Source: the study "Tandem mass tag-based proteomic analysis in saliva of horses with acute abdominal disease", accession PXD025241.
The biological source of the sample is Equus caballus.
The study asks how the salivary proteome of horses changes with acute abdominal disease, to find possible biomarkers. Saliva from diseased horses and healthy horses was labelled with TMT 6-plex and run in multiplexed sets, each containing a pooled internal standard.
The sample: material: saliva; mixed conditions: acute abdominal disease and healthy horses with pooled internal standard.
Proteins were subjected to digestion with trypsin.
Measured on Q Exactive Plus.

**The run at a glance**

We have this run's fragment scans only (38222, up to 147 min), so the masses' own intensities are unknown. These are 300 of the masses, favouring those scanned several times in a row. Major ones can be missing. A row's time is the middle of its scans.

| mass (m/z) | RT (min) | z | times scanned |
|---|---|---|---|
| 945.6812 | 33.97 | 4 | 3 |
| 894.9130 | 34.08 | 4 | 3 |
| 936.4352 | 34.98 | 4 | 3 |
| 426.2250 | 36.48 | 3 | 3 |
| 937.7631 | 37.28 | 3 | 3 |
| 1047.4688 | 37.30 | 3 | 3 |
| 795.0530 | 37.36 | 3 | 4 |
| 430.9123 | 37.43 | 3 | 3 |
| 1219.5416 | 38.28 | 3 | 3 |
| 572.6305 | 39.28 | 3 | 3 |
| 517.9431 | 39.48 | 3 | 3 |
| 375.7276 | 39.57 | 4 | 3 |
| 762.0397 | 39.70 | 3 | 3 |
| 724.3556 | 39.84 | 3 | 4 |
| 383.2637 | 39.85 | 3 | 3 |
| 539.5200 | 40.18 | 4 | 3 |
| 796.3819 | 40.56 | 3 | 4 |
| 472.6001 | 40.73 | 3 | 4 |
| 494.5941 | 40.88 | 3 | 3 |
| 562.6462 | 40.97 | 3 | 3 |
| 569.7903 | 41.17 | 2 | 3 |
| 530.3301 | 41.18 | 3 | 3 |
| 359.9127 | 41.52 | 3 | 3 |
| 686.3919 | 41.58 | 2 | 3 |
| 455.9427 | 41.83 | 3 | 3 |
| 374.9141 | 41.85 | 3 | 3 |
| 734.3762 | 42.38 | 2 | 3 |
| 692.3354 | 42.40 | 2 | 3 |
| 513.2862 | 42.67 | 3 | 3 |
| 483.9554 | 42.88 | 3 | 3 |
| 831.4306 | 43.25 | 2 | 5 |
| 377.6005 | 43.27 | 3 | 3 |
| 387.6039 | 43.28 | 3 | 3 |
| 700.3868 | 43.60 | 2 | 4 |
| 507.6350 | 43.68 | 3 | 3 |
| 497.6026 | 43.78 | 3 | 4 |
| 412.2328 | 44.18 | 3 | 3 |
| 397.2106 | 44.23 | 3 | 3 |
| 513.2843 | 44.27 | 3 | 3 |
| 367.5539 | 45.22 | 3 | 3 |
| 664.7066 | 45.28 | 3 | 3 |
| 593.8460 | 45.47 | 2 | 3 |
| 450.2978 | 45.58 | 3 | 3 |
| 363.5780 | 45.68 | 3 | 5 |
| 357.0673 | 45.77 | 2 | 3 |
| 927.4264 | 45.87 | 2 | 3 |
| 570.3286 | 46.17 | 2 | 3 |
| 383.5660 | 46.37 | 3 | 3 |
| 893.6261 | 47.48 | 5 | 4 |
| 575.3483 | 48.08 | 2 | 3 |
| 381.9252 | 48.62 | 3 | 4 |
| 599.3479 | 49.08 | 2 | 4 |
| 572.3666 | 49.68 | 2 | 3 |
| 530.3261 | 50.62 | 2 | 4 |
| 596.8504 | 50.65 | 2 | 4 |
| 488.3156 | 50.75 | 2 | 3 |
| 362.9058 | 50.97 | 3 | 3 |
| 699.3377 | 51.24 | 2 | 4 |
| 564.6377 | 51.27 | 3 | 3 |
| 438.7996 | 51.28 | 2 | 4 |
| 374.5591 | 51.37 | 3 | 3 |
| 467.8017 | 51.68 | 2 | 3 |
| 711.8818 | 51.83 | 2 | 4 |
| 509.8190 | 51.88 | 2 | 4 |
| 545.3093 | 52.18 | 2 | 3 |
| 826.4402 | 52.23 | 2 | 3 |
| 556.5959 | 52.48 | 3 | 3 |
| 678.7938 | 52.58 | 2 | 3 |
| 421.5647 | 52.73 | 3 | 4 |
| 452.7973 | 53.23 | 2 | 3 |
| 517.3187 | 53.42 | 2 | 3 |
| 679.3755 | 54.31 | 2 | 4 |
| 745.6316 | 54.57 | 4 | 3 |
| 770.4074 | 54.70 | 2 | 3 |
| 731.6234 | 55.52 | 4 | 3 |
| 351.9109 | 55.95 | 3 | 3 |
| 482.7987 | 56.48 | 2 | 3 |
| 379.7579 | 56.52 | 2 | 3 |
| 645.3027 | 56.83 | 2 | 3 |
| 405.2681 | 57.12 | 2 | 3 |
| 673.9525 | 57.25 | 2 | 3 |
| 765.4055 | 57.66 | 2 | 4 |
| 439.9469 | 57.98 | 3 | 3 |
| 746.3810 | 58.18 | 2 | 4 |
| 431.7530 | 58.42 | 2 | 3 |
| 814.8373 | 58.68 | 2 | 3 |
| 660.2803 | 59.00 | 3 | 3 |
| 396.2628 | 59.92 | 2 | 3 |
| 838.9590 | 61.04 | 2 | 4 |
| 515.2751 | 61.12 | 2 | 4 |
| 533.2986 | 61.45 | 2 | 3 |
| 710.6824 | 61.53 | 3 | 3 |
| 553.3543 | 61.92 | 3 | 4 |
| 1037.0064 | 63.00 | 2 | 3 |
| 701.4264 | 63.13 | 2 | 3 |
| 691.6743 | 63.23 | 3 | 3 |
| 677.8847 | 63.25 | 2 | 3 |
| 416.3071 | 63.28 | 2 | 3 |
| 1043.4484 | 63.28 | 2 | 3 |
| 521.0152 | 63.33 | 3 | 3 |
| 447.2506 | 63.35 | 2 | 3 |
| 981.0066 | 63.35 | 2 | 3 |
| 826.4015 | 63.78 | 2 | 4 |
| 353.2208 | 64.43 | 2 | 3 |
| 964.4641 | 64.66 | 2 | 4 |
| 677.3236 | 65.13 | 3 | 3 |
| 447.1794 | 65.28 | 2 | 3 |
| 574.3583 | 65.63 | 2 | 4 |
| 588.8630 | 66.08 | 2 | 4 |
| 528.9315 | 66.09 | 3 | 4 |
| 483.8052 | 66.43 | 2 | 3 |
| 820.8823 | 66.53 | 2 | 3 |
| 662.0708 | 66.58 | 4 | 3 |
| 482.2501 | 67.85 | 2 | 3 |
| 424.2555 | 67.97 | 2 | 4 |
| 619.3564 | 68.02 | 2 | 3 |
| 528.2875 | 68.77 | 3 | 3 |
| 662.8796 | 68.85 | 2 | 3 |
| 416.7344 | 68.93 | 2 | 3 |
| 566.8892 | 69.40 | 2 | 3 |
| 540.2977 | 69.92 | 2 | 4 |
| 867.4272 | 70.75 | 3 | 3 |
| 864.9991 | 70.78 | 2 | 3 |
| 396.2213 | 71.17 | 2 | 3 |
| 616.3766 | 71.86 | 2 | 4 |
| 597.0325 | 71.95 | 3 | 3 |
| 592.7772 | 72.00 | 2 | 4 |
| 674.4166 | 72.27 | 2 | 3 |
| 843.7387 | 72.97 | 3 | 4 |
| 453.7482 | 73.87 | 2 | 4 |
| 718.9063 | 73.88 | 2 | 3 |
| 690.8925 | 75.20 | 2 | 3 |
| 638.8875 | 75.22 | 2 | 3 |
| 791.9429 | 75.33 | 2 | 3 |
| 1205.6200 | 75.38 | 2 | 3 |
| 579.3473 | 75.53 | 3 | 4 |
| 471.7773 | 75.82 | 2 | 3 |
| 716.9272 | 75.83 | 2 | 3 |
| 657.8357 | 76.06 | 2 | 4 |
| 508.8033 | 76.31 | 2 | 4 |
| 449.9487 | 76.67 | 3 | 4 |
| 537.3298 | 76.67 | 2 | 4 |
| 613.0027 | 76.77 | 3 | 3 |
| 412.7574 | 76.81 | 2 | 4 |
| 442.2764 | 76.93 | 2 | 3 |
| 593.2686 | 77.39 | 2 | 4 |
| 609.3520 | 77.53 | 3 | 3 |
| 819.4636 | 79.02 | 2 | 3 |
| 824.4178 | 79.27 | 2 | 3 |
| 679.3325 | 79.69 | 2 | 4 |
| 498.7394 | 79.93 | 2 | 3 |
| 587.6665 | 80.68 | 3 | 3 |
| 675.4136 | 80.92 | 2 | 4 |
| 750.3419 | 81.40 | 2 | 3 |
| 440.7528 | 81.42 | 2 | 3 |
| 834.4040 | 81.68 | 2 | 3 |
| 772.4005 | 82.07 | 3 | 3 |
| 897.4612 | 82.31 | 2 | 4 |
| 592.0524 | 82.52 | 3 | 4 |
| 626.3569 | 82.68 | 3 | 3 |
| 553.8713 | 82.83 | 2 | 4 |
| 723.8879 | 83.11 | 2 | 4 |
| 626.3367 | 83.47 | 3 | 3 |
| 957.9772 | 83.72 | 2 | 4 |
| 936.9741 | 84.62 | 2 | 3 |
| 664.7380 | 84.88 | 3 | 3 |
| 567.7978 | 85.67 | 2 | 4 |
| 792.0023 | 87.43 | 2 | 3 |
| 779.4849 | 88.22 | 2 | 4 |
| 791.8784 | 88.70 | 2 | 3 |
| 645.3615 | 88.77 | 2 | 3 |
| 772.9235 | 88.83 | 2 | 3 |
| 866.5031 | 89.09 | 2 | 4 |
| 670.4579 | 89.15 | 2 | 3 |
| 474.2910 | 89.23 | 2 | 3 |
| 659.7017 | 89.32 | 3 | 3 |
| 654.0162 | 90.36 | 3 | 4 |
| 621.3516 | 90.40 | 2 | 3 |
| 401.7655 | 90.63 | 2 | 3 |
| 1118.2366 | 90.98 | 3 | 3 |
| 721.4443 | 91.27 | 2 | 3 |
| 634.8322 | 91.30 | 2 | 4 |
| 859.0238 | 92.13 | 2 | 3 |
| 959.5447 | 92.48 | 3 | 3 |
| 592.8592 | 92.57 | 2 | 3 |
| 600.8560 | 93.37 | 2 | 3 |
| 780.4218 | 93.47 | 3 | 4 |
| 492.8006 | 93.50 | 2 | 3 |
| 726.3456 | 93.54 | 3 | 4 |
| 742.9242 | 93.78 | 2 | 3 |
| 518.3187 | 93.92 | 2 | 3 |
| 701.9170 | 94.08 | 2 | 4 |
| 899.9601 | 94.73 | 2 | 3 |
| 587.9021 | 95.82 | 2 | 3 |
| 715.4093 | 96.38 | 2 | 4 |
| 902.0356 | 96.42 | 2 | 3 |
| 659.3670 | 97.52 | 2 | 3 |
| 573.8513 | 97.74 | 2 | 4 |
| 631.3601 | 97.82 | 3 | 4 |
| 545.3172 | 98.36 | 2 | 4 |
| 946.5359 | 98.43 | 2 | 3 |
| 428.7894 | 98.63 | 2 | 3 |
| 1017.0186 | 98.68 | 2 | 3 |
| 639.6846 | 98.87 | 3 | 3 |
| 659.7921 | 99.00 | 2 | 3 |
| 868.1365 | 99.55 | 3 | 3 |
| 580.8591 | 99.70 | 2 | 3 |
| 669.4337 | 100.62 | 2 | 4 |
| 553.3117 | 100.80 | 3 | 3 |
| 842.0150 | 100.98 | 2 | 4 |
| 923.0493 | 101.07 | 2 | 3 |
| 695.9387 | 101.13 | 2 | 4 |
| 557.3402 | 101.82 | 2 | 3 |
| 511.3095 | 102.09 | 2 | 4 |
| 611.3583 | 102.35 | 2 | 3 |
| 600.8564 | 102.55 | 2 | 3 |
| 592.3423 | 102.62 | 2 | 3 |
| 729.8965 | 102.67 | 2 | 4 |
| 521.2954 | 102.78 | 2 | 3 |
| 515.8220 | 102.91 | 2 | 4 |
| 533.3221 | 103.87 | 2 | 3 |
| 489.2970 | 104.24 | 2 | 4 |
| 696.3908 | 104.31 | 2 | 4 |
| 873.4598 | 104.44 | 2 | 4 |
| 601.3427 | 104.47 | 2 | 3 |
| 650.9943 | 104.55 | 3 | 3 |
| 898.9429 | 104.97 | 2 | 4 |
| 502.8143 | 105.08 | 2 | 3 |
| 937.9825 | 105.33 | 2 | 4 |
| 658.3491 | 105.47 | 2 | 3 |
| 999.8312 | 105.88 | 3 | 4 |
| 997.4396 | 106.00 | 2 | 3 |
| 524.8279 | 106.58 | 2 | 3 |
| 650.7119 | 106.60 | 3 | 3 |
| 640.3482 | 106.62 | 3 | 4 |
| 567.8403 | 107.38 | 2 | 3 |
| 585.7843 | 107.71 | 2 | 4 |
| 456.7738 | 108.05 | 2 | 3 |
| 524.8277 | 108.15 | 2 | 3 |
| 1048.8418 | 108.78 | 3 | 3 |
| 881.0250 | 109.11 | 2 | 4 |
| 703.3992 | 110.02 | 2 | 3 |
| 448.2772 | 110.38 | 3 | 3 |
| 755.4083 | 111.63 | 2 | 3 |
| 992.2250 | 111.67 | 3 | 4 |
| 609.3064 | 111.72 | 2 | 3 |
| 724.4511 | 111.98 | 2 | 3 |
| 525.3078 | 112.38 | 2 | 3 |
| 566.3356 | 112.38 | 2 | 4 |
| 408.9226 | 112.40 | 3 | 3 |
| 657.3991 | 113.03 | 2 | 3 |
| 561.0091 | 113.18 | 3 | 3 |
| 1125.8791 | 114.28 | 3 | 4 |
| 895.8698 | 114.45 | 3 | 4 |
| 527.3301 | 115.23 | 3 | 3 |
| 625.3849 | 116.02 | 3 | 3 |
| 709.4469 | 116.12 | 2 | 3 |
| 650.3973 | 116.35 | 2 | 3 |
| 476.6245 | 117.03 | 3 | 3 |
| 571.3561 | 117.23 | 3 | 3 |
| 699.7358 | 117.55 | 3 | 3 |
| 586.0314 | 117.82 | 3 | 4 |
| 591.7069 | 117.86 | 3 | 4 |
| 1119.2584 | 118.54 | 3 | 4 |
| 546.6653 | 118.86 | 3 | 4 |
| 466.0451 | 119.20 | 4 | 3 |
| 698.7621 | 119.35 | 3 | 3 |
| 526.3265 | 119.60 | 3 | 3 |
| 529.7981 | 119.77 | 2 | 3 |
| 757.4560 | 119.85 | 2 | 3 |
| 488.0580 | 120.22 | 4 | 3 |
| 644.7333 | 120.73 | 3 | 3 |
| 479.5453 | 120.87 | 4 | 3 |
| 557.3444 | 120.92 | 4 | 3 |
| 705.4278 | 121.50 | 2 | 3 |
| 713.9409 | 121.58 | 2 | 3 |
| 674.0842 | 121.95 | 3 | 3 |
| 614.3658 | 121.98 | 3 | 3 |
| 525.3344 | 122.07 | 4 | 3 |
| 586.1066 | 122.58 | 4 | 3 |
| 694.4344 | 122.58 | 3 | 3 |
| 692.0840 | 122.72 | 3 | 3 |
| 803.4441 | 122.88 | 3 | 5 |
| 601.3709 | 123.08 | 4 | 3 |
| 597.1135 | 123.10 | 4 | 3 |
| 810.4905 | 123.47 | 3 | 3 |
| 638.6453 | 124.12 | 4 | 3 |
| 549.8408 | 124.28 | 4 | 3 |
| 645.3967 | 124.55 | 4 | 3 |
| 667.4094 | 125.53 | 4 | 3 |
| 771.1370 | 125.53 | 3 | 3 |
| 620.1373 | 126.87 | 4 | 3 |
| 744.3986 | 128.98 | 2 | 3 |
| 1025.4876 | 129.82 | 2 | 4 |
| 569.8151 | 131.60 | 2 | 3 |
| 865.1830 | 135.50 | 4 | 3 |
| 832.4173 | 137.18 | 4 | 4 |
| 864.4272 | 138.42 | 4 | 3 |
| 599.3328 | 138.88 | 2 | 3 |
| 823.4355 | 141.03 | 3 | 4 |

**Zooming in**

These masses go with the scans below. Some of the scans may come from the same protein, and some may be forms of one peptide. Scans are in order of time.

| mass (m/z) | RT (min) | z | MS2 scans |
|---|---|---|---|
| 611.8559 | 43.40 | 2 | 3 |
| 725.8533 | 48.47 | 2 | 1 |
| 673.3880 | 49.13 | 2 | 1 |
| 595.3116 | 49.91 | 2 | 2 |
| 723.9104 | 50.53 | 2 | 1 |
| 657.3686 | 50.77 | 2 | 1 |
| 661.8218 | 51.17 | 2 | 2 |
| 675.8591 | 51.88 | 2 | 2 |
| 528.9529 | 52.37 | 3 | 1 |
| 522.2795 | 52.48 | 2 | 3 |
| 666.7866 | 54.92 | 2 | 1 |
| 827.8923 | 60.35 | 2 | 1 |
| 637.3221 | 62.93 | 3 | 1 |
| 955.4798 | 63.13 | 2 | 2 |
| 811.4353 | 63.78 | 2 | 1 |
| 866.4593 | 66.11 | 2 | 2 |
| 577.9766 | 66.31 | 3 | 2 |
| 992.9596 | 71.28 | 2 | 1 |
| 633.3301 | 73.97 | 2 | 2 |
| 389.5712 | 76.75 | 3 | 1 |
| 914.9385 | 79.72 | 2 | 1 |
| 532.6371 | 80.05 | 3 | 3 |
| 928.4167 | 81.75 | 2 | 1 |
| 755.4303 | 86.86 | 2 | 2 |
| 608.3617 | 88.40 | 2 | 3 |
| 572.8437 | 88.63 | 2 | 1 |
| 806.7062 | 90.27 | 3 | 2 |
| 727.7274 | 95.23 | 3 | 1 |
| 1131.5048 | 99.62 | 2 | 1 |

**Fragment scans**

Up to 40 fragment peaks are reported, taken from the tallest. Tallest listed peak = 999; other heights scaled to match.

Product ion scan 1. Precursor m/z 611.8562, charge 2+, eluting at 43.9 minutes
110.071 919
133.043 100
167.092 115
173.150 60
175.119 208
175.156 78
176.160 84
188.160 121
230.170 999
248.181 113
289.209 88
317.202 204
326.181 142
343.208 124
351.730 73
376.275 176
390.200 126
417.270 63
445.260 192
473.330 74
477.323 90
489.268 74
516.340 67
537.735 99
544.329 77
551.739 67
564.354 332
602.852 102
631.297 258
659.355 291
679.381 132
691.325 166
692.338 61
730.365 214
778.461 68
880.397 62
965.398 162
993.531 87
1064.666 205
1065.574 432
Call: [TMT6plex]-SQVDSTK[TMT6plex] (prob. 0.99)
Protein: VWFD domain-containing protein (A0A3Q2HF40)
Ions assigned:
376.275: y1
477.323: y2
564.354: y3
679.381: y4
317.202: b1
445.260: b2
544.329: b3
659.355: b4
289.209: a1
417.270: a2
602.852: prec-H2O 2+
230.170: intact tag

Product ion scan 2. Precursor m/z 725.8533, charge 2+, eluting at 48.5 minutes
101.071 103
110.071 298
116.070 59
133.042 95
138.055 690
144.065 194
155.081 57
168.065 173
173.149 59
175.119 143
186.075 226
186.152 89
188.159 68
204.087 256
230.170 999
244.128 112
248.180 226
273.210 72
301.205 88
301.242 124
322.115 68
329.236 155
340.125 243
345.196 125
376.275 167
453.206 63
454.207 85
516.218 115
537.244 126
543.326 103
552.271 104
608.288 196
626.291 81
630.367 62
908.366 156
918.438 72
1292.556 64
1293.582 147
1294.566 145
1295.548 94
Call: [TMT6plex]-VVDSC[Carbamidomethyl]QPTC[Carbamidomethyl]R (prob. 0.80)
Protein: VWFD domain-containing protein (A0A3Q2HF40), if the peptide is right
Ions assigned:
175.119: y1
908.366: y7
329.236: b1
543.326: b3
630.367: b4
918.438: b6
516.218: y4-NH3
301.242: a1
101.071: Imm-Q
133.042: Imm-C(cam)
230.170: intact tag

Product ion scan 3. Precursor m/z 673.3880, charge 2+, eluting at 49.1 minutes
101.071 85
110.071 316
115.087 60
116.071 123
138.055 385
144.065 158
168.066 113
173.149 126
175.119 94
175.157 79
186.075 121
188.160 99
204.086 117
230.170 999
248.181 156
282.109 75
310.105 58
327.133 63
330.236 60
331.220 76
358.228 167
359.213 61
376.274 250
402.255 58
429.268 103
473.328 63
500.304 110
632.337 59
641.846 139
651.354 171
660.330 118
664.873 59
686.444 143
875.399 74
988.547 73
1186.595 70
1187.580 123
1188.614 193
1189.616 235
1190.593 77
Call: [TMT6plex]-QAAC[Carbamidomethyl]PNVK[TMT6plex] (prob. 0.98)
Protein: VWFD domain-containing protein (A0A3Q2HF40)
Ions assigned:
376.274: y1
686.444: y4
988.547: y7
358.228: b1
429.268: b2
500.304: b3
660.330: b4
330.236: a1
632.337: a4
664.873: prec-NH3 2+
101.071: Imm-Q
230.170: intact tag

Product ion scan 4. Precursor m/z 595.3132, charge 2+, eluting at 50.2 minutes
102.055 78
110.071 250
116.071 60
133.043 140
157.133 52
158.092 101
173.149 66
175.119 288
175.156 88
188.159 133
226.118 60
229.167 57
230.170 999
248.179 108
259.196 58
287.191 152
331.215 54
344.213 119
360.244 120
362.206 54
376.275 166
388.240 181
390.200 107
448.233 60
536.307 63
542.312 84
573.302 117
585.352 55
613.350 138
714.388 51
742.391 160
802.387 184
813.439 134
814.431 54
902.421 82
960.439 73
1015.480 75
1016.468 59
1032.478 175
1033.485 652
Call: [TMT6plex]-GTPGAEC[Carbamidomethyl]LR (prob. 0.99)
Protein: VWFD domain-containing protein (A0A3Q2HF40)
Ions assigned:
175.119: y1
448.233: y3
802.387: y7
287.191: b1
388.240: b2
542.312: b4
613.350: b5
742.391: b6
902.421: b7
158.092: y1-NH3
259.196: a1
360.244: a2
585.352: a5
226.118: internal PGA
102.055: Imm-E
133.043: Imm-C(cam)
230.170: intact tag

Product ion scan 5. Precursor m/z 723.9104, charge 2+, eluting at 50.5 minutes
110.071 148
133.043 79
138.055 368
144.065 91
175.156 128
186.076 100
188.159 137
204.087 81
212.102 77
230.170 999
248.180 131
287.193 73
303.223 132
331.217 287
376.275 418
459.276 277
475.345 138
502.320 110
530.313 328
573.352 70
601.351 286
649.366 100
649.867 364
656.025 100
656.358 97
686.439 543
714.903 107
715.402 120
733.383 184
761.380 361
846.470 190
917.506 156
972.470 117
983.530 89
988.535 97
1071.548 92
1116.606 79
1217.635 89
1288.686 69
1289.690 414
Relative to scan 3, this peptide measures about 101.04 Da heavier. Recurring here: scan 3's y1, y4 and y7. Moved by the same mass: that scan's b1 to 459.276 (b2 here), b2 to 530.313 (b3 here), b3 to 601.351 (b4 here), b4 to 761.380 (b5 here).
Call: [TMT6plex]-TQAAC[Carbamidomethyl]PNVK[TMT6plex] (prob. 0.99)
Protein: VWFD domain-containing protein (A0A3Q2HF40)
Ions assigned:
376.275: y1
475.345: y2
686.439: y4
846.470: y5
917.506: y6
988.535: y7
1116.606: y8
331.217: b1
459.276: b2
530.313: b3
601.351: b4
761.380: b5
972.470: b7
1071.548: b8
303.223: a1
502.320: a3
573.352: a4
733.383: a5
714.903: prec-H2O 2+
715.402: prec-NH3 2+
212.102: internal PN
133.043: Imm-C(cam)
230.170: intact tag

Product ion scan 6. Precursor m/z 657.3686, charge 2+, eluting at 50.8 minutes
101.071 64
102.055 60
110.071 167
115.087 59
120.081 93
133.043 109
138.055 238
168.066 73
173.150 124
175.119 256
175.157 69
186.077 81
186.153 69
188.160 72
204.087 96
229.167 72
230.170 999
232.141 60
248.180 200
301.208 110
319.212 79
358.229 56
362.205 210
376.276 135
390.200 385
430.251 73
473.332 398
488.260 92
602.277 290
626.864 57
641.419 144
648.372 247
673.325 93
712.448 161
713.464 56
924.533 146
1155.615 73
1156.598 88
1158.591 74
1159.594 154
Call: [TMT6plex]-C[Carbamidomethyl]PDAPAPK[TMT6plex] (prob. 0.98)
Protein: VWFD domain-containing protein (A0A3Q2HF40)
Ions assigned:
376.276: y1
473.332: y2
641.419: y4
712.448: y5
924.533: y7
390.200: b1
602.277: b3
673.325: b4
362.205: a1
648.372: prec-H2O 2+
133.043: Imm-C(cam)
230.170: intact tag

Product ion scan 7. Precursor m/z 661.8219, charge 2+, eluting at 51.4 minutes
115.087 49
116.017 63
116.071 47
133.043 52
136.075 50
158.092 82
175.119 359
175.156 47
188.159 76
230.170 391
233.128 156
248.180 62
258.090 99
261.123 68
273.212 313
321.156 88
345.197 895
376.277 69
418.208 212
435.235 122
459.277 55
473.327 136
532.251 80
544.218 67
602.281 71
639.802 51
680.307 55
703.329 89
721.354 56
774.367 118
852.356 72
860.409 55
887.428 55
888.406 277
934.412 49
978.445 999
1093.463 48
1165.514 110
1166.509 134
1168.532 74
Call: [TMT6plex]-DPC[Carbamidomethyl]TANPYR (prob. 0.99)
Protein: VWFD domain-containing protein (A0A3Q2HF40)
Ions assigned:
175.119: y1
435.235: y3
721.354: y6
978.445: y8
345.197: b1
602.281: b3
703.329: b4
774.367: b5
888.406: b6
158.092: y1-NH3
321.156: y2-NH3
418.208: y3-NH3
532.251: y4-NH3
860.409: a6
233.128: internal PY-CO
258.090: internal PC[Carbamidomethyl]
261.123: internal PY
544.218: internal PC[Carbamidomethyl]TAN
133.043: Imm-C(cam)
136.075: Imm-Y
230.170: intact tag

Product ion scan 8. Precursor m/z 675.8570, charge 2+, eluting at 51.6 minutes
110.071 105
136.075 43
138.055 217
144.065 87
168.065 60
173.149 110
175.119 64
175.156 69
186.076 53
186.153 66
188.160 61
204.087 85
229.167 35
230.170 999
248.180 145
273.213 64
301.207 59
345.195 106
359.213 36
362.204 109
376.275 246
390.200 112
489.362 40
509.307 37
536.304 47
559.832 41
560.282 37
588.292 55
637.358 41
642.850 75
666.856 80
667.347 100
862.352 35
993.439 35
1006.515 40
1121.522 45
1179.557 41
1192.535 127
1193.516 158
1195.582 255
Call: [TMT6plex]-DNENC[Carbamidomethyl]LK[TMT6plex] (prob. 0.95)
Protein: VWFD domain-containing protein (A0A3Q2HF40)
Ions assigned:
376.275: y1
489.362: y2
1006.515: y6
345.195: b1
588.292: b3
862.352: b5
560.282: a3
666.856: prec-H2O 2+
667.347: prec-NH3 2+
230.170: intact tag

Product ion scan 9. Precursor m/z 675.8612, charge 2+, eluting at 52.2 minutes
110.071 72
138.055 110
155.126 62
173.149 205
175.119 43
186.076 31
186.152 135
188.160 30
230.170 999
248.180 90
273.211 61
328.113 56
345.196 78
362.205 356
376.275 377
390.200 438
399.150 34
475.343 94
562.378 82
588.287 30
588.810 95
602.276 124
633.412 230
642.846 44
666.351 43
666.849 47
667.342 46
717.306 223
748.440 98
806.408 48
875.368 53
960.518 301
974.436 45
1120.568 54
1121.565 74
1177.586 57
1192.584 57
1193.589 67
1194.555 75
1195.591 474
Call: no peptide assigned

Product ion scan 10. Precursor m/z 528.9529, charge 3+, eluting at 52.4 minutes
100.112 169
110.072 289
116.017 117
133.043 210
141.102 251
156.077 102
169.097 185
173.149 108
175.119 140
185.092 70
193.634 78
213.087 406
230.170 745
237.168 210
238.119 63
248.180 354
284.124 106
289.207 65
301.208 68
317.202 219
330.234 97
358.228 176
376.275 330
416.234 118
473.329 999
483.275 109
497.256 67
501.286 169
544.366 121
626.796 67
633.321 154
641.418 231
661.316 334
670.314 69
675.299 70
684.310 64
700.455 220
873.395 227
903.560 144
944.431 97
Against scan 6, this peptide measures about 271.11 Da heavier. Shared peaks include that scan's y1, y2 and y4. Shifted by that mass: that scan's b1 to 661.316 (b4 here), b3 to 873.395 (b6 here), b4 to 944.431 (b7 here).
Call: [TMT6plex]-SPSC[Carbamidomethyl]PDAPAPK[TMT6plex] (prob. 0.99)
Protein: VWFD domain-containing protein (A0A3Q2HF40)
Ions assigned:
376.275: y1
473.329: y2
237.168: y2 2+
544.366: y3
641.418: y4
317.202: b1
501.286: b3
661.316: b4
873.395: b6
944.431: b7
483.275: b3-H2O
289.207: a1
633.321: a4
284.124: internal PDA
133.043: Imm-C(cam)
230.170: intact tag

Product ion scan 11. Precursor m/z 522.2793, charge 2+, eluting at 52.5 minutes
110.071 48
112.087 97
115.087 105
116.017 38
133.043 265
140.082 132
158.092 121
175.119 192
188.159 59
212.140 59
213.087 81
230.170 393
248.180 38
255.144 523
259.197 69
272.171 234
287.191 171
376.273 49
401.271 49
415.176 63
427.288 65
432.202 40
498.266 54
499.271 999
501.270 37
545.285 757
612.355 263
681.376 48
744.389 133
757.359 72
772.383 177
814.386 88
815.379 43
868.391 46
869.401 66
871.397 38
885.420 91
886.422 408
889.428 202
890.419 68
Call: [TMT6plex]-GPDLC[Carbamidomethyl]PR (prob. 0.70)
Protein: VWFD domain-containing protein (A0A3Q2HF40), if the peptide is right
Ions assigned:
175.119: y1
272.171: y2
432.202: y3
545.285: y4
757.359: y6
287.191: b1
499.271: b3
612.355: b4
772.383: b5
158.092: y1-NH3
255.144: y2-NH3
415.176: y3-NH3
259.197: a1
744.389: a5
213.087: internal PD
112.087: Imm-R-NH3
133.043: Imm-C(cam)
230.170: intact tag

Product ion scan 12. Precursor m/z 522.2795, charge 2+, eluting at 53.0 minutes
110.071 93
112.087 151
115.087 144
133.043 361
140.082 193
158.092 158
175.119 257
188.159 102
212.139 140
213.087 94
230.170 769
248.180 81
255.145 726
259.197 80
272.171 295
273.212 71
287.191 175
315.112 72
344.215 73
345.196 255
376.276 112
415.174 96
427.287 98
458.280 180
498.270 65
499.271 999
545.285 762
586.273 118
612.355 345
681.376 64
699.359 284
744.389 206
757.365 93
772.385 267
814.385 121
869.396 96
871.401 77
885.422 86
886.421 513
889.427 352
Call: [TMT6plex]-GPDLC[Carbamidomethyl]PR (prob. 0.70)
Protein: VWFD domain-containing protein (A0A3Q2HF40), if the peptide is right
Ions assigned:
175.119: y1
272.171: y2
545.285: y4
757.365: y6
287.191: b1
499.271: b3
612.355: b4
772.385: b5
158.092: y1-NH3
255.145: y2-NH3
415.174: y3-NH3
259.197: a1
744.389: a5
213.087: internal PD
112.087: Imm-R-NH3
133.043: Imm-C(cam)
230.170: intact tag

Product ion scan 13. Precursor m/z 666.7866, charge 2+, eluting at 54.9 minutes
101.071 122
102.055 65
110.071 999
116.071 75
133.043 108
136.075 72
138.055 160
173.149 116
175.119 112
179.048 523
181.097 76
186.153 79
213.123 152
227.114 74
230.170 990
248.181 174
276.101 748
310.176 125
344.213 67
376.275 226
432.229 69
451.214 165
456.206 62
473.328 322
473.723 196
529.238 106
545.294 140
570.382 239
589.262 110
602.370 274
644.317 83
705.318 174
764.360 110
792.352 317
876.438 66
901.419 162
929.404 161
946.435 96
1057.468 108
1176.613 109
Call: [TMT6plex]-WEC[Carbamidomethyl]SHQPC[Carbamidomethyl] (prob. 0.99)
Protein: VWFD domain-containing protein (A0A3Q2HF40)
Ions assigned:
179.048: y1
276.101: y2
545.294: b2
705.318: b3
792.352: b4
929.404: b5
1057.468: b6
529.238: b6 2+
456.206: b5-H2O 2+
764.360: a4
901.419: a5
101.071: Imm-Q
102.055: Imm-E
110.071: Imm-H
133.043: Imm-C(cam)
230.170: intact tag

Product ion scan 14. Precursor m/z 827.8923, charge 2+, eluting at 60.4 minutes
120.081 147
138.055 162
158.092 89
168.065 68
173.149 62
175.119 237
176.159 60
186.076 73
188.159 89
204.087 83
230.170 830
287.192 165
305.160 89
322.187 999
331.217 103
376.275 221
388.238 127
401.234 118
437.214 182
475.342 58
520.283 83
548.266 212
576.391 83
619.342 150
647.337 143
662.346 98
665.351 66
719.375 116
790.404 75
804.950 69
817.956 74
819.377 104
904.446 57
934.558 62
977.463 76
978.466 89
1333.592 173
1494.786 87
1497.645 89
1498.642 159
Call: [TMT6plex]-GNFNQNQADDFR (prob. 0.99)
Protein: VWFD domain-containing protein (A0A3Q2HF40)
Ions assigned:
175.119: y1
322.187: y2
437.214: y3
287.192: b1
401.234: b2
662.346: b4
790.404: b5
904.446: b6
1333.592: b10
158.092: y1-NH3
305.160: y2-NH3
819.377: prec-NH3 2+
120.081: Imm-F
230.170: intact tag

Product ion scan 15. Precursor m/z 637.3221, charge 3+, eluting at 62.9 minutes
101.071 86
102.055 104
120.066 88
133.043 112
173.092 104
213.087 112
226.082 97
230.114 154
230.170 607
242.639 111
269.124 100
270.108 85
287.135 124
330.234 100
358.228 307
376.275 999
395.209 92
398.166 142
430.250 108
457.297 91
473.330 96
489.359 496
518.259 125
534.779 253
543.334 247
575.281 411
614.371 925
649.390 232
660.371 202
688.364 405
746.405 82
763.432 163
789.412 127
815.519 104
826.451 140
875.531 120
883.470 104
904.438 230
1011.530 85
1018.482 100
Compared with scan 8, this peptide measures about 559.25 Da heavier. Shared peaks include scan 8's y1 and y2. Shifted by that mass: scan 8's b1 to 904.438 (b6 here).
Call: [TMT6plex]-QC[Carbamidomethyl]GLTDNENC[Carbamidomethyl]LK[TMT6plex] (prob. 0.99)
Protein: VWFD domain-containing protein (A0A3Q2HF40)
Ions assigned:
376.275: y1
489.359: y2
649.390: y3
763.432: y4
358.228: b1
518.259: b2
575.281: b3
688.364: b4
789.412: b5
904.438: b6
1018.482: b7
746.405: y4-NH3
330.234: a1
660.371: a4
101.071: Imm-Q
102.055: Imm-E
133.043: Imm-C(cam)
230.170: intact tag

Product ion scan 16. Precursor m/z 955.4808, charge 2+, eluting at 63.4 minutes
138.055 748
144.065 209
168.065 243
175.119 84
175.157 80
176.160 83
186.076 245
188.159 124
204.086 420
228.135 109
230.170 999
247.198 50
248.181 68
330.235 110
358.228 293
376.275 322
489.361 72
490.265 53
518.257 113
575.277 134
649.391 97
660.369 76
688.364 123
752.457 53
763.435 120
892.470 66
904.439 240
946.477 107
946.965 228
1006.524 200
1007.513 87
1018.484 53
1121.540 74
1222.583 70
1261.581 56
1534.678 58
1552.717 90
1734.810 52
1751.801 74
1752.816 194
The same neutral mass as scan 15, at another charge and at about the same time. Recurring here: that scan's b3, b4, b6, b7, y1, y2, y3 and y4.
Call: [TMT6plex]-QC[Carbamidomethyl]GLTDNENC[Carbamidomethyl]LK[TMT6plex] (prob. 0.99)
Protein: VWFD domain-containing protein (A0A3Q2HF40)
Ions assigned:
376.275: y1
489.361: y2
649.391: y3
763.435: y4
892.470: y5
1006.524: y6
1121.540: y7
1222.583: y8
1552.717: y11
358.228: b1
518.257: b2
575.277: b3
688.364: b4
904.439: b6
1018.484: b7
1261.581: b9
1534.678: b11
330.235: a1
490.265: a2
660.369: a4
946.477: prec-H2O 2+
946.965: prec-NH3 2+
230.170: intact tag

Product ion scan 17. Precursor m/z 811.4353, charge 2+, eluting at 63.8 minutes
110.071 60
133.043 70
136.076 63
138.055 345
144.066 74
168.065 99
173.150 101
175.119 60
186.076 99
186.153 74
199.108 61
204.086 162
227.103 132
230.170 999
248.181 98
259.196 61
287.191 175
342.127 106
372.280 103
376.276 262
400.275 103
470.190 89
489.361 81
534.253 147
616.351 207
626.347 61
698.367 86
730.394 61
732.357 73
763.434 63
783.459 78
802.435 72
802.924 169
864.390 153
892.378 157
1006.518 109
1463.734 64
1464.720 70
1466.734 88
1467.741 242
Relative to scan 8, this peptide measures about 271.16 Da heavier. Shared peaks include scan 8's y1, y2 and y6. Shifted by that mass: scan 8's b1 to 616.351 (b4 here).
Call: [TMT6plex]-GLTDNENC[Carbamidomethyl]LK[TMT6plex] (prob. 0.99)
Protein: VWFD domain-containing protein (A0A3Q2HF40)
Ions assigned:
376.276: y1
489.361: y2
763.434: y4
1006.518: y6
287.191: b1
400.275: b2
616.351: b4
730.394: b5
259.196: a1
372.280: a2
802.435: prec-H2O 2+
802.924: prec-NH3 2+
133.043: Imm-C(cam)
230.170: intact tag

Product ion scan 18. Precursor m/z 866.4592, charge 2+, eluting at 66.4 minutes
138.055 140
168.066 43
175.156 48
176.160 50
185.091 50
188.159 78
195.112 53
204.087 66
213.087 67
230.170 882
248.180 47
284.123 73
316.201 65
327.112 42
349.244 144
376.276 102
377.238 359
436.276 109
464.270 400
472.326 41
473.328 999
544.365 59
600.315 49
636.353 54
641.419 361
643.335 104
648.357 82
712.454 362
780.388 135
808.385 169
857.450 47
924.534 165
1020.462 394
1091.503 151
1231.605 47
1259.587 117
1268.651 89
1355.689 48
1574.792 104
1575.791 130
Compared with scan 10, the neutral mass is about 147.07 Da heavier. Shared peaks include scan 10's y1, y2, y3 and y4. Shifted by that mass: that scan's b1 to 464.270 (b2 here), b3 to 648.357 (b4 here), b4 to 808.385 (b5 here), b6 to 1020.462 (b7 here), b7 to 1091.503 (b8 here).
Call: [TMT6plex]-FSPSC[Carbamidomethyl]PDAPAPK[TMT6plex] (prob. 0.99)
Protein: VWFD domain-containing protein (A0A3Q2HF40)
Ions assigned:
376.276: y1
473.328: y2
544.365: y3
641.419: y4
712.454: y5
924.534: y7
1268.651: y10
1355.689: y11
377.238: b1
464.270: b2
648.357: b4
808.385: b5
1020.462: b7
1091.503: b8
1259.587: b10
349.244: a1
436.276: a2
780.388: a5
1231.605: a10
857.450: prec-H2O 2+
185.091: internal SP
213.087: internal PD
284.123: internal PDA
230.170: intact tag

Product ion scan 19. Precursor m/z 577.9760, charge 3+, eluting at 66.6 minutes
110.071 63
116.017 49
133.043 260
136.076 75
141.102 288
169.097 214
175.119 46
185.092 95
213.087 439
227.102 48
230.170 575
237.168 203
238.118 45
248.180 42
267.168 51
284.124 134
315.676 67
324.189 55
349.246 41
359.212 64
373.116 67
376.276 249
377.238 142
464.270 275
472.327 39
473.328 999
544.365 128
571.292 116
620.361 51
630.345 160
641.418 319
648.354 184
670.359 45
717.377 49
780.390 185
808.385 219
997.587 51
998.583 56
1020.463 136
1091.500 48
Same neutral mass as scan 18, at another charge and at about the same time. Recurring here: scan 18's b4, b5, b7, b8, y1, y2, y3 and y4.
Call: [TMT6plex]-FSPSC[Carbamidomethyl]PDAPAPK[TMT6plex] (prob. 0.99)
Protein: VWFD domain-containing protein (A0A3Q2HF40)
Ions assigned:
376.276: y1
473.328: y2
237.168: y2 2+
544.365: y3
641.418: y4
377.238: b1
464.270: b2
648.354: b4
808.385: b5
1020.463: b7
1091.500: b8
630.345: b4-H2O
349.246: a1
620.361: a4
780.390: a5
141.102: internal AP-CO
169.097: internal AP
185.092: internal SP
213.087: internal PD
284.124: internal PDA
373.116: internal C[Carbamidomethyl]PD
133.043: Imm-C(cam)
230.170: intact tag

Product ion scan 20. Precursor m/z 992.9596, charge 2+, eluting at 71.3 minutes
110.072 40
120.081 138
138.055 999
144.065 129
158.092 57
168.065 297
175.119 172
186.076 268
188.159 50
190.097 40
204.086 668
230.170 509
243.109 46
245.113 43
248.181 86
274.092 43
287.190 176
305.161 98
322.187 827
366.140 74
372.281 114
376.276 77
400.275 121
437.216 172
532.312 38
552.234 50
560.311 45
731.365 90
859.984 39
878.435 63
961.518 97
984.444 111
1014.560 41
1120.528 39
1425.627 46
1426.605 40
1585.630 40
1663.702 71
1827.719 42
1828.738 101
Compared with scan 14, this peptide measures about 330.13 Da heavier. Shared peaks include that scan's b1, y1, y2 and y3. Moved by the same mass: that scan's b2 to 731.365 (b5 here), b5 to 1120.528 (b8 here), b10 to 1663.702 (b13 here).
Call: [TMT6plex]-GLC[Carbamidomethyl]GNFNQNQADDFR (prob. 0.99)
Protein: VWFD domain-containing protein (A0A3Q2HF40)
Ions assigned:
175.119: y1
322.187: y2
437.216: y3
552.234: y4
1425.627: y12
1585.630: y13
287.190: b1
400.275: b2
560.311: b3
731.365: b5
878.435: b6
1120.528: b8
1663.702: b13
158.092: y1-NH3
305.161: y2-NH3
372.281: a2
532.312: a3
984.444: prec-NH3 2+
120.081: Imm-F
230.170: intact tag

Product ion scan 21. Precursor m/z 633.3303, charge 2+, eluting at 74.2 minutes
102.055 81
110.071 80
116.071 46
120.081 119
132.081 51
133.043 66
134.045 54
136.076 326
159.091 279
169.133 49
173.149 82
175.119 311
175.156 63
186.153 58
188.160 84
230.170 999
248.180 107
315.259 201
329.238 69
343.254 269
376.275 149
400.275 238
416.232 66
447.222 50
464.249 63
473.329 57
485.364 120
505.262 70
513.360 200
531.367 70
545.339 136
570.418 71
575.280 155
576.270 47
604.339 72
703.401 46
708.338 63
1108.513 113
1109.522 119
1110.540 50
Call: [TMT6plex]-SGMVVSWDR (prob. 0.75)
Protein: VWFD domain-containing protein (A0A3Q2HF40), if the peptide is right
Ions assigned:
175.119: y1
505.262: b3
604.339: b4
703.401: b5
159.091: Imm-W
230.170: intact tag

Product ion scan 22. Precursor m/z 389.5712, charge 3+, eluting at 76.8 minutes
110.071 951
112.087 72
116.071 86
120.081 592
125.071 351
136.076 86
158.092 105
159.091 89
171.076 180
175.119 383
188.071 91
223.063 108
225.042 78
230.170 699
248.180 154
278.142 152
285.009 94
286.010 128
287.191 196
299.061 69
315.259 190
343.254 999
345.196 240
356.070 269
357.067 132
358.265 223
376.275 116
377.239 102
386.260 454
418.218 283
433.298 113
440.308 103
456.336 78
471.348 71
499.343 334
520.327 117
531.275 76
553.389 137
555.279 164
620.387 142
Call: [TMT6plex]-GVLLHGWR (prob. 0.99)
Protein: VWFD domain-containing protein (A0A3Q2HF40)
Ions assigned:
175.119: y1
418.218: y3
555.279: y4
278.142: y4 2+
287.191: b1
386.260: b2
499.343: b3
158.092: y1-NH3
358.265: a2
471.348: a3
110.071: Imm-H
112.087: Imm-R-NH3
159.091: Imm-W
230.170: intact tag

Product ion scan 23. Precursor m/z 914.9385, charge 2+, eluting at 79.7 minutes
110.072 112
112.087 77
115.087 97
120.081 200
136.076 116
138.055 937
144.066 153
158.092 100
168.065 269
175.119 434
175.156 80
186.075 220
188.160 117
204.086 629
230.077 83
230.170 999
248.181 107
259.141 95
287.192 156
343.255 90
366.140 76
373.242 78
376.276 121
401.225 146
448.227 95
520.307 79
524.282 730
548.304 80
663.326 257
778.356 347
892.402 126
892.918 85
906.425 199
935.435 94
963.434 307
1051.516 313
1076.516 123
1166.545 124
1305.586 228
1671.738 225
Call: [TMT6plex]-GNFDDNAINDFTTR (prob. 0.99)
Protein: VWFD domain-containing protein (A0A3Q2HF40)
Ions assigned:
175.119: y1
524.282: y4
1051.516: y9
1166.545: y10
287.192: b1
548.304: b3
663.326: b4
778.356: b5
892.402: b6
963.434: b7
1076.516: b8
1305.586: b10
158.092: y1-NH3
259.141: y2-NH3
373.242: a2
520.307: a3
935.435: a7
906.425: prec-NH3 2+
230.077: internal DN
112.087: Imm-R-NH3
120.081: Imm-F
230.170: intact tag

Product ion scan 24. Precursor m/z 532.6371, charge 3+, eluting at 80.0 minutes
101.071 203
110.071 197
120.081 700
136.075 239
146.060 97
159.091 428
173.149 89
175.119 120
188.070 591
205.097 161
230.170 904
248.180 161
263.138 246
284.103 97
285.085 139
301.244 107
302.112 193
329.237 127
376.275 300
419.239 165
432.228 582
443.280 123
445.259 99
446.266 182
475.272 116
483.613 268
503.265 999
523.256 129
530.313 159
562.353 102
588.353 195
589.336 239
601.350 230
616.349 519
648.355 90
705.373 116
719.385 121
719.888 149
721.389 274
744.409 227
Call: [TMT6plex]-GTAAAFANTWK[TMT6plex] (prob. 0.60)
Protein: VWFD domain-containing protein (A0A3Q2HF40), if the peptide is right
Ions assigned:
376.275: y1
562.353: y2
530.313: b4
601.350: b5
120.081: Imm-F
159.091: Imm-W
230.170: intact tag

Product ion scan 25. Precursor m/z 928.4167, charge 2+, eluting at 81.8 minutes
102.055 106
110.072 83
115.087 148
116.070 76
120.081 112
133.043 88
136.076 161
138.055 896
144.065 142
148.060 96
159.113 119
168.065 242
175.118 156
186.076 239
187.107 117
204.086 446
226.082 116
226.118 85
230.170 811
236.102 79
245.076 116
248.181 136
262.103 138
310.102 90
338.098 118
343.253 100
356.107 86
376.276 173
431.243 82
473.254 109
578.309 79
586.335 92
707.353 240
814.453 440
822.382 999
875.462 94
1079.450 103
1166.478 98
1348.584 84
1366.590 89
Call: [TMT6plex]-NSFEDPC[Carbamidomethyl]SLSVENE (prob. 0.99)
Protein: VWFD domain-containing protein (A0A3Q2HF40)
Ions assigned:
148.060: y1
262.103: y2
431.243: b2
578.309: b3
707.353: b4
822.382: b5
1079.450: b7
1166.478: b8
1366.590: b10
245.076: y2-NH3
1348.584: b10-H2O
102.055: Imm-E
120.081: Imm-F
133.043: Imm-C(cam)
230.170: intact tag

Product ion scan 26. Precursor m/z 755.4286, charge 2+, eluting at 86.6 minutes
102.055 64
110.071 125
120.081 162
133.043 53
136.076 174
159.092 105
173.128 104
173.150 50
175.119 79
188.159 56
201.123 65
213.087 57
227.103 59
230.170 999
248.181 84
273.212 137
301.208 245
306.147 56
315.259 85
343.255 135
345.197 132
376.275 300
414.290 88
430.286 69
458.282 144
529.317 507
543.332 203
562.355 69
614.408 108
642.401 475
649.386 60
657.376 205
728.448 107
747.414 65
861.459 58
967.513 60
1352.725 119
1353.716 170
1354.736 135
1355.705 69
Call: [TMT6plex]-ALEFGNSWK[TMT6plex] (prob. 0.99)
Protein: VWFD domain-containing protein (A0A3Q2HF40)
Ions assigned:
376.275: y1
562.355: y2
649.386: y3
967.513: y6
301.208: b1
414.290: b2
543.332: b3
747.414: b5
861.459: b6
273.212: a1
102.055: Imm-E
120.081: Imm-F
159.092: Imm-W
230.170: intact tag

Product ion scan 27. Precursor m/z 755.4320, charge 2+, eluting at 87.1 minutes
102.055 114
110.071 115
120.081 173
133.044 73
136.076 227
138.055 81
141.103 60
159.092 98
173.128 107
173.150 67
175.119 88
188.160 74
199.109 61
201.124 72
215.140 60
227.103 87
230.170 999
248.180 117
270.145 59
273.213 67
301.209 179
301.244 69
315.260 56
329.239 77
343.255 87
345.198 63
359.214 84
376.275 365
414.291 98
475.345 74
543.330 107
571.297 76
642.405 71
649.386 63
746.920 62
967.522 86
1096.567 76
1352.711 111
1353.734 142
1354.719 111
Same precursor as scan 26. Recurring here: that scan's b1, b2, b3, y1, y3 and y6.
Call: [TMT6plex]-ALEFGNSWK[TMT6plex] (prob. 0.90)
Protein: VWFD domain-containing protein (A0A3Q2HF40)
Ions assigned:
376.275: y1
649.386: y3
967.522: y6
1096.567: y7
301.209: b1
414.291: b2
543.330: b3
273.213: a1
746.920: prec-NH3 2+
102.055: Imm-E
120.081: Imm-F
159.092: Imm-W
230.170: intact tag

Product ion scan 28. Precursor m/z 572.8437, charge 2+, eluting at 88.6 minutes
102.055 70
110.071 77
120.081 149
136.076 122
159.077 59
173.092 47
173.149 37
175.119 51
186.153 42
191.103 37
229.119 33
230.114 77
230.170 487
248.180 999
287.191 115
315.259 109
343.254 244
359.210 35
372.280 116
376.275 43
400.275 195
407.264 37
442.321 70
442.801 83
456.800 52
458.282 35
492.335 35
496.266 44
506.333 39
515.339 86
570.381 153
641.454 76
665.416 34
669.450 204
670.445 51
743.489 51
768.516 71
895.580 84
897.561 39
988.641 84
Call: [TMT6plex]-ILGGVVEGTA (prob. 0.98)
Protein: VWFD domain-containing protein (A0A3Q2HF40)
Ions assigned:
191.103: y2
343.254: b1
570.381: b4
669.450: b5
768.516: b6
897.561: b7
173.092: y2-H2O
230.114: y3-H2O
315.259: a1
641.454: a5
102.055: Imm-E
230.170: intact tag

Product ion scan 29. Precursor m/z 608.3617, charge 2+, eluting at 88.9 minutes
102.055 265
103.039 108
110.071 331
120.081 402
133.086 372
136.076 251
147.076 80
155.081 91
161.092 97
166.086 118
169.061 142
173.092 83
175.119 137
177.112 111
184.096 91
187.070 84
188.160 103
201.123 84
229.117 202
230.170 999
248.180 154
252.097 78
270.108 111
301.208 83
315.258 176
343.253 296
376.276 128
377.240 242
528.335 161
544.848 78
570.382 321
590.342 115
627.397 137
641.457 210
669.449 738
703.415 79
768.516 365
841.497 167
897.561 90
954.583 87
Compared with scan 28, this peptide measures about 71.04 Da heavier. Shared peaks include scan 28's b1, b4, b5, b6 and b7.
Call: [TMT6plex]-ILGGVVEGTAA (prob. 0.99)
Protein: VWFD domain-containing protein (A0A3Q2HF40)
Ions assigned:
161.092: y2
343.253: b1
570.382: b4
669.449: b5
768.516: b6
897.561: b7
954.583: b8
315.258: a1
641.457: a5
102.055: Imm-E
230.170: intact tag

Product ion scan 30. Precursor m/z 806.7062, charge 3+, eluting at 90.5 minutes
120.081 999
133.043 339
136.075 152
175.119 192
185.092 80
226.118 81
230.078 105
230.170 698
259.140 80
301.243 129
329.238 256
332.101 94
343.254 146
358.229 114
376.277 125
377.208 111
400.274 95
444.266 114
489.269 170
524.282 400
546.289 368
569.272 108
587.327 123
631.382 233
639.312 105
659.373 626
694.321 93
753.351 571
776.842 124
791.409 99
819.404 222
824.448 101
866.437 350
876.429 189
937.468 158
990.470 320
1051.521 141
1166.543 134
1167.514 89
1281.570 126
Against scan 23, the neutral mass is about 589.23 Da heavier. The peaks in common include that scan's y1, y4, y9 and y10. Shifted by that mass: scan 23's b1 to 876.429 (b6 here).
Call: [TMT6plex]-VC[Carbamidomethyl]GLC[Carbamidomethyl]GNFDDNAINDFTTR (prob. 0.99)
Protein: VWFD domain-containing protein (A0A3Q2HF40)
Ions assigned:
175.119: y1
524.282: y4
639.312: y5
753.351: y6
866.437: y7
937.468: y8
1051.521: y9
1166.543: y10
1281.570: y11
329.238: b1
489.269: b2
546.289: b3
659.373: b4
819.404: b5
876.429: b6
990.470: b7
259.140: y2-NH3
301.243: a1
631.382: a4
791.409: a5
230.078: internal DN
332.101: internal C[Carbamidomethyl]GN
120.081: Imm-F
133.043: Imm-C(cam)
230.170: intact tag

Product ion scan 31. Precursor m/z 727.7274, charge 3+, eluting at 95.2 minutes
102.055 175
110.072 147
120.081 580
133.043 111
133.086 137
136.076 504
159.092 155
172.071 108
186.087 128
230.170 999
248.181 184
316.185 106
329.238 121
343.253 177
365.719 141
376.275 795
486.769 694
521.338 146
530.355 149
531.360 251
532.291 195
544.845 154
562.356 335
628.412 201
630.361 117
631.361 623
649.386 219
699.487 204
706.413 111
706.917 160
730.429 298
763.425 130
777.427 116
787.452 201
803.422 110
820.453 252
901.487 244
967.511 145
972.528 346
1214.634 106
Against scan 27, the neutral mass is about 671.31 Da heavier. The peaks in common include that scan's y1, y3 and y6. Moved by the same mass: scan 27's b1 to 972.528 (b8 here), b3 to 1214.634 (b10 here).
Call: [TMT6plex]-SQSVVGNALEFGNSWK[TMT6plex] (prob. 0.99)
Protein: VWFD domain-containing protein (A0A3Q2HF40)
Ions assigned:
376.275: y1
562.356: y2
649.386: y3
763.425: y4
820.453: y5
967.511: y6
532.291: b3
631.361: b4
730.429: b5
787.452: b6
901.487: b7
972.528: b8
1214.634: b10
803.422: y5-NH3
172.071: internal GN
186.087: internal NA
102.055: Imm-E
120.081: Imm-F
159.092: Imm-W
230.170: intact tag

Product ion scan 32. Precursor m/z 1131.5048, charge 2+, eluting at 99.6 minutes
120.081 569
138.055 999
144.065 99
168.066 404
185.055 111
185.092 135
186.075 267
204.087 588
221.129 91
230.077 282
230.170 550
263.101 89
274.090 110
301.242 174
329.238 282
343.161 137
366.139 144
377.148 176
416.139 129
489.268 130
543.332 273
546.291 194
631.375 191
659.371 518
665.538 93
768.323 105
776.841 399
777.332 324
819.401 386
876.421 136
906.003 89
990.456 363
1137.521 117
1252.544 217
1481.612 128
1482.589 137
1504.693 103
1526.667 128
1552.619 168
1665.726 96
Relative to scan 30, this peptide measures about 156.10 Da lighter. Shared peaks include scan 30's b1, b2, b3, b4, b5, b6 and b7.
Call: [TMT6plex]-VC[Carbamidomethyl]GLC[Carbamidomethyl]GNFDDNAINDFTT (prob. 0.99)
Protein: VWFD domain-containing protein (A0A3Q2HF40)
Ions assigned:
329.238: b1
489.268: b2
546.291: b3
659.371: b4
819.401: b5
876.421: b6
990.456: b7
1137.521: b8
1252.544: b9
1481.612: b11
1665.726: b13
301.242: a1
631.375: a4
343.161: internal IND
416.139: internal DDNA
120.081: Imm-F
230.170: intact tag

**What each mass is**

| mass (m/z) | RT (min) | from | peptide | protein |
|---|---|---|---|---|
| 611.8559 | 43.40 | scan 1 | [TMT6plex]-SQVDSTK[TMT6plex] | VWFD domain-containing protein (A0A3Q2HF40) |
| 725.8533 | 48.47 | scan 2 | [TMT6plex]-VVDSC[Carbamidomethyl]QPTC[Carbamidomethyl]R (uncertain) | VWFD domain-containing protein (A0A3Q2HF40), if the peptide is right |
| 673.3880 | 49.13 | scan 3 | [TMT6plex]-QAAC[Carbamidomethyl]PNVK[TMT6plex] | VWFD domain-containing protein (A0A3Q2HF40) |
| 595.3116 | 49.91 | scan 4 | [TMT6plex]-GTPGAEC[Carbamidomethyl]LR | VWFD domain-containing protein (A0A3Q2HF40) |
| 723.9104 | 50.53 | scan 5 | [TMT6plex]-TQAAC[Carbamidomethyl]PNVK[TMT6plex] | VWFD domain-containing protein (A0A3Q2HF40) |
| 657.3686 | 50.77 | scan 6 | [TMT6plex]-C[Carbamidomethyl]PDAPAPK[TMT6plex] | VWFD domain-containing protein (A0A3Q2HF40) |
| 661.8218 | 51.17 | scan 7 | [TMT6plex]-DPC[Carbamidomethyl]TANPYR | VWFD domain-containing protein (A0A3Q2HF40) |
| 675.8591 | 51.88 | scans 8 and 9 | [TMT6plex]-DNENC[Carbamidomethyl]LK[TMT6plex] | VWFD domain-containing protein (A0A3Q2HF40) |
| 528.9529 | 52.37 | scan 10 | [TMT6plex]-SPSC[Carbamidomethyl]PDAPAPK[TMT6plex] | VWFD domain-containing protein (A0A3Q2HF40) |
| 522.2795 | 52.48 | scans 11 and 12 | [TMT6plex]-GPDLC[Carbamidomethyl]PR (uncertain) | VWFD domain-containing protein (A0A3Q2HF40), if the peptide is right |
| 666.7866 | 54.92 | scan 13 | [TMT6plex]-WEC[Carbamidomethyl]SHQPC[Carbamidomethyl] | VWFD domain-containing protein (A0A3Q2HF40) |
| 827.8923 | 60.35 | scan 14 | [TMT6plex]-GNFNQNQADDFR | VWFD domain-containing protein (A0A3Q2HF40) |
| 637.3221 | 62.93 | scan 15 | [TMT6plex]-QC[Carbamidomethyl]GLTDNENC[Carbamidomethyl]LK[TMT6plex] | VWFD domain-containing protein (A0A3Q2HF40) |
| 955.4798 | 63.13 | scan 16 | [TMT6plex]-QC[Carbamidomethyl]GLTDNENC[Carbamidomethyl]LK[TMT6plex] | VWFD domain-containing protein (A0A3Q2HF40) |
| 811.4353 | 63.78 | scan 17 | [TMT6plex]-GLTDNENC[Carbamidomethyl]LK[TMT6plex] | VWFD domain-containing protein (A0A3Q2HF40) |
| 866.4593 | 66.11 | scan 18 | [TMT6plex]-FSPSC[Carbamidomethyl]PDAPAPK[TMT6plex] | VWFD domain-containing protein (A0A3Q2HF40) |
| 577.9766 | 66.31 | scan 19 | [TMT6plex]-FSPSC[Carbamidomethyl]PDAPAPK[TMT6plex] | VWFD domain-containing protein (A0A3Q2HF40) |
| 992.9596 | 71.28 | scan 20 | [TMT6plex]-GLC[Carbamidomethyl]GNFNQNQADDFR | VWFD domain-containing protein (A0A3Q2HF40) |
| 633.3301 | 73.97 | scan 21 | [TMT6plex]-SGMVVSWDR (uncertain) | VWFD domain-containing protein (A0A3Q2HF40), if the peptide is right |
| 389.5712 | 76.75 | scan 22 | [TMT6plex]-GVLLHGWR | VWFD domain-containing protein (A0A3Q2HF40) |
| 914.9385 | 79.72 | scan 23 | [TMT6plex]-GNFDDNAINDFTTR | VWFD domain-containing protein (A0A3Q2HF40) |
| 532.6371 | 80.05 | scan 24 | [TMT6plex]-GTAAAFANTWK[TMT6plex] (uncertain) | VWFD domain-containing protein (A0A3Q2HF40), if the peptide is right |
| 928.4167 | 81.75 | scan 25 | [TMT6plex]-NSFEDPC[Carbamidomethyl]SLSVENE | VWFD domain-containing protein (A0A3Q2HF40) |
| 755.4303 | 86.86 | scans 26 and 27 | [TMT6plex]-ALEFGNSWK[TMT6plex] | VWFD domain-containing protein (A0A3Q2HF40) |
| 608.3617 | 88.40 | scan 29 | [TMT6plex]-ILGGVVEGTAA | VWFD domain-containing protein (A0A3Q2HF40) |
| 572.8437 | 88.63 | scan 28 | [TMT6plex]-ILGGVVEGTA | VWFD domain-containing protein (A0A3Q2HF40) |
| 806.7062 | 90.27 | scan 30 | [TMT6plex]-VC[Carbamidomethyl]GLC[Carbamidomethyl]GNFDDNAINDFTTR | VWFD domain-containing protein (A0A3Q2HF40) |
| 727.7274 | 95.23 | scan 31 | [TMT6plex]-SQSVVGNALEFGNSWK[TMT6plex] | VWFD domain-containing protein (A0A3Q2HF40) |
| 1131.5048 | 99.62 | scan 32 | [TMT6plex]-VC[Carbamidomethyl]GLC[Carbamidomethyl]GNFDDNAINDFTT | VWFD domain-containing protein (A0A3Q2HF40) |

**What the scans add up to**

- Scans 1, 3, 4, 5, 6, 7, 8, 10, 13, 14, 15, 16, 17, 18, 19, 20, 22, 23, 25, 26, 27, 28, 29, 30, 31 and 32: 23 peptides of VWFD domain-containing protein (A0A3Q2HF40). These scans cover residues 403-414, 488-513, 521-543, 605-612, 724-732, 799-806, 917-972 and 993-999 of its 1682 residues. Scans 2, 11, 12, 21 and 24 may belong here too.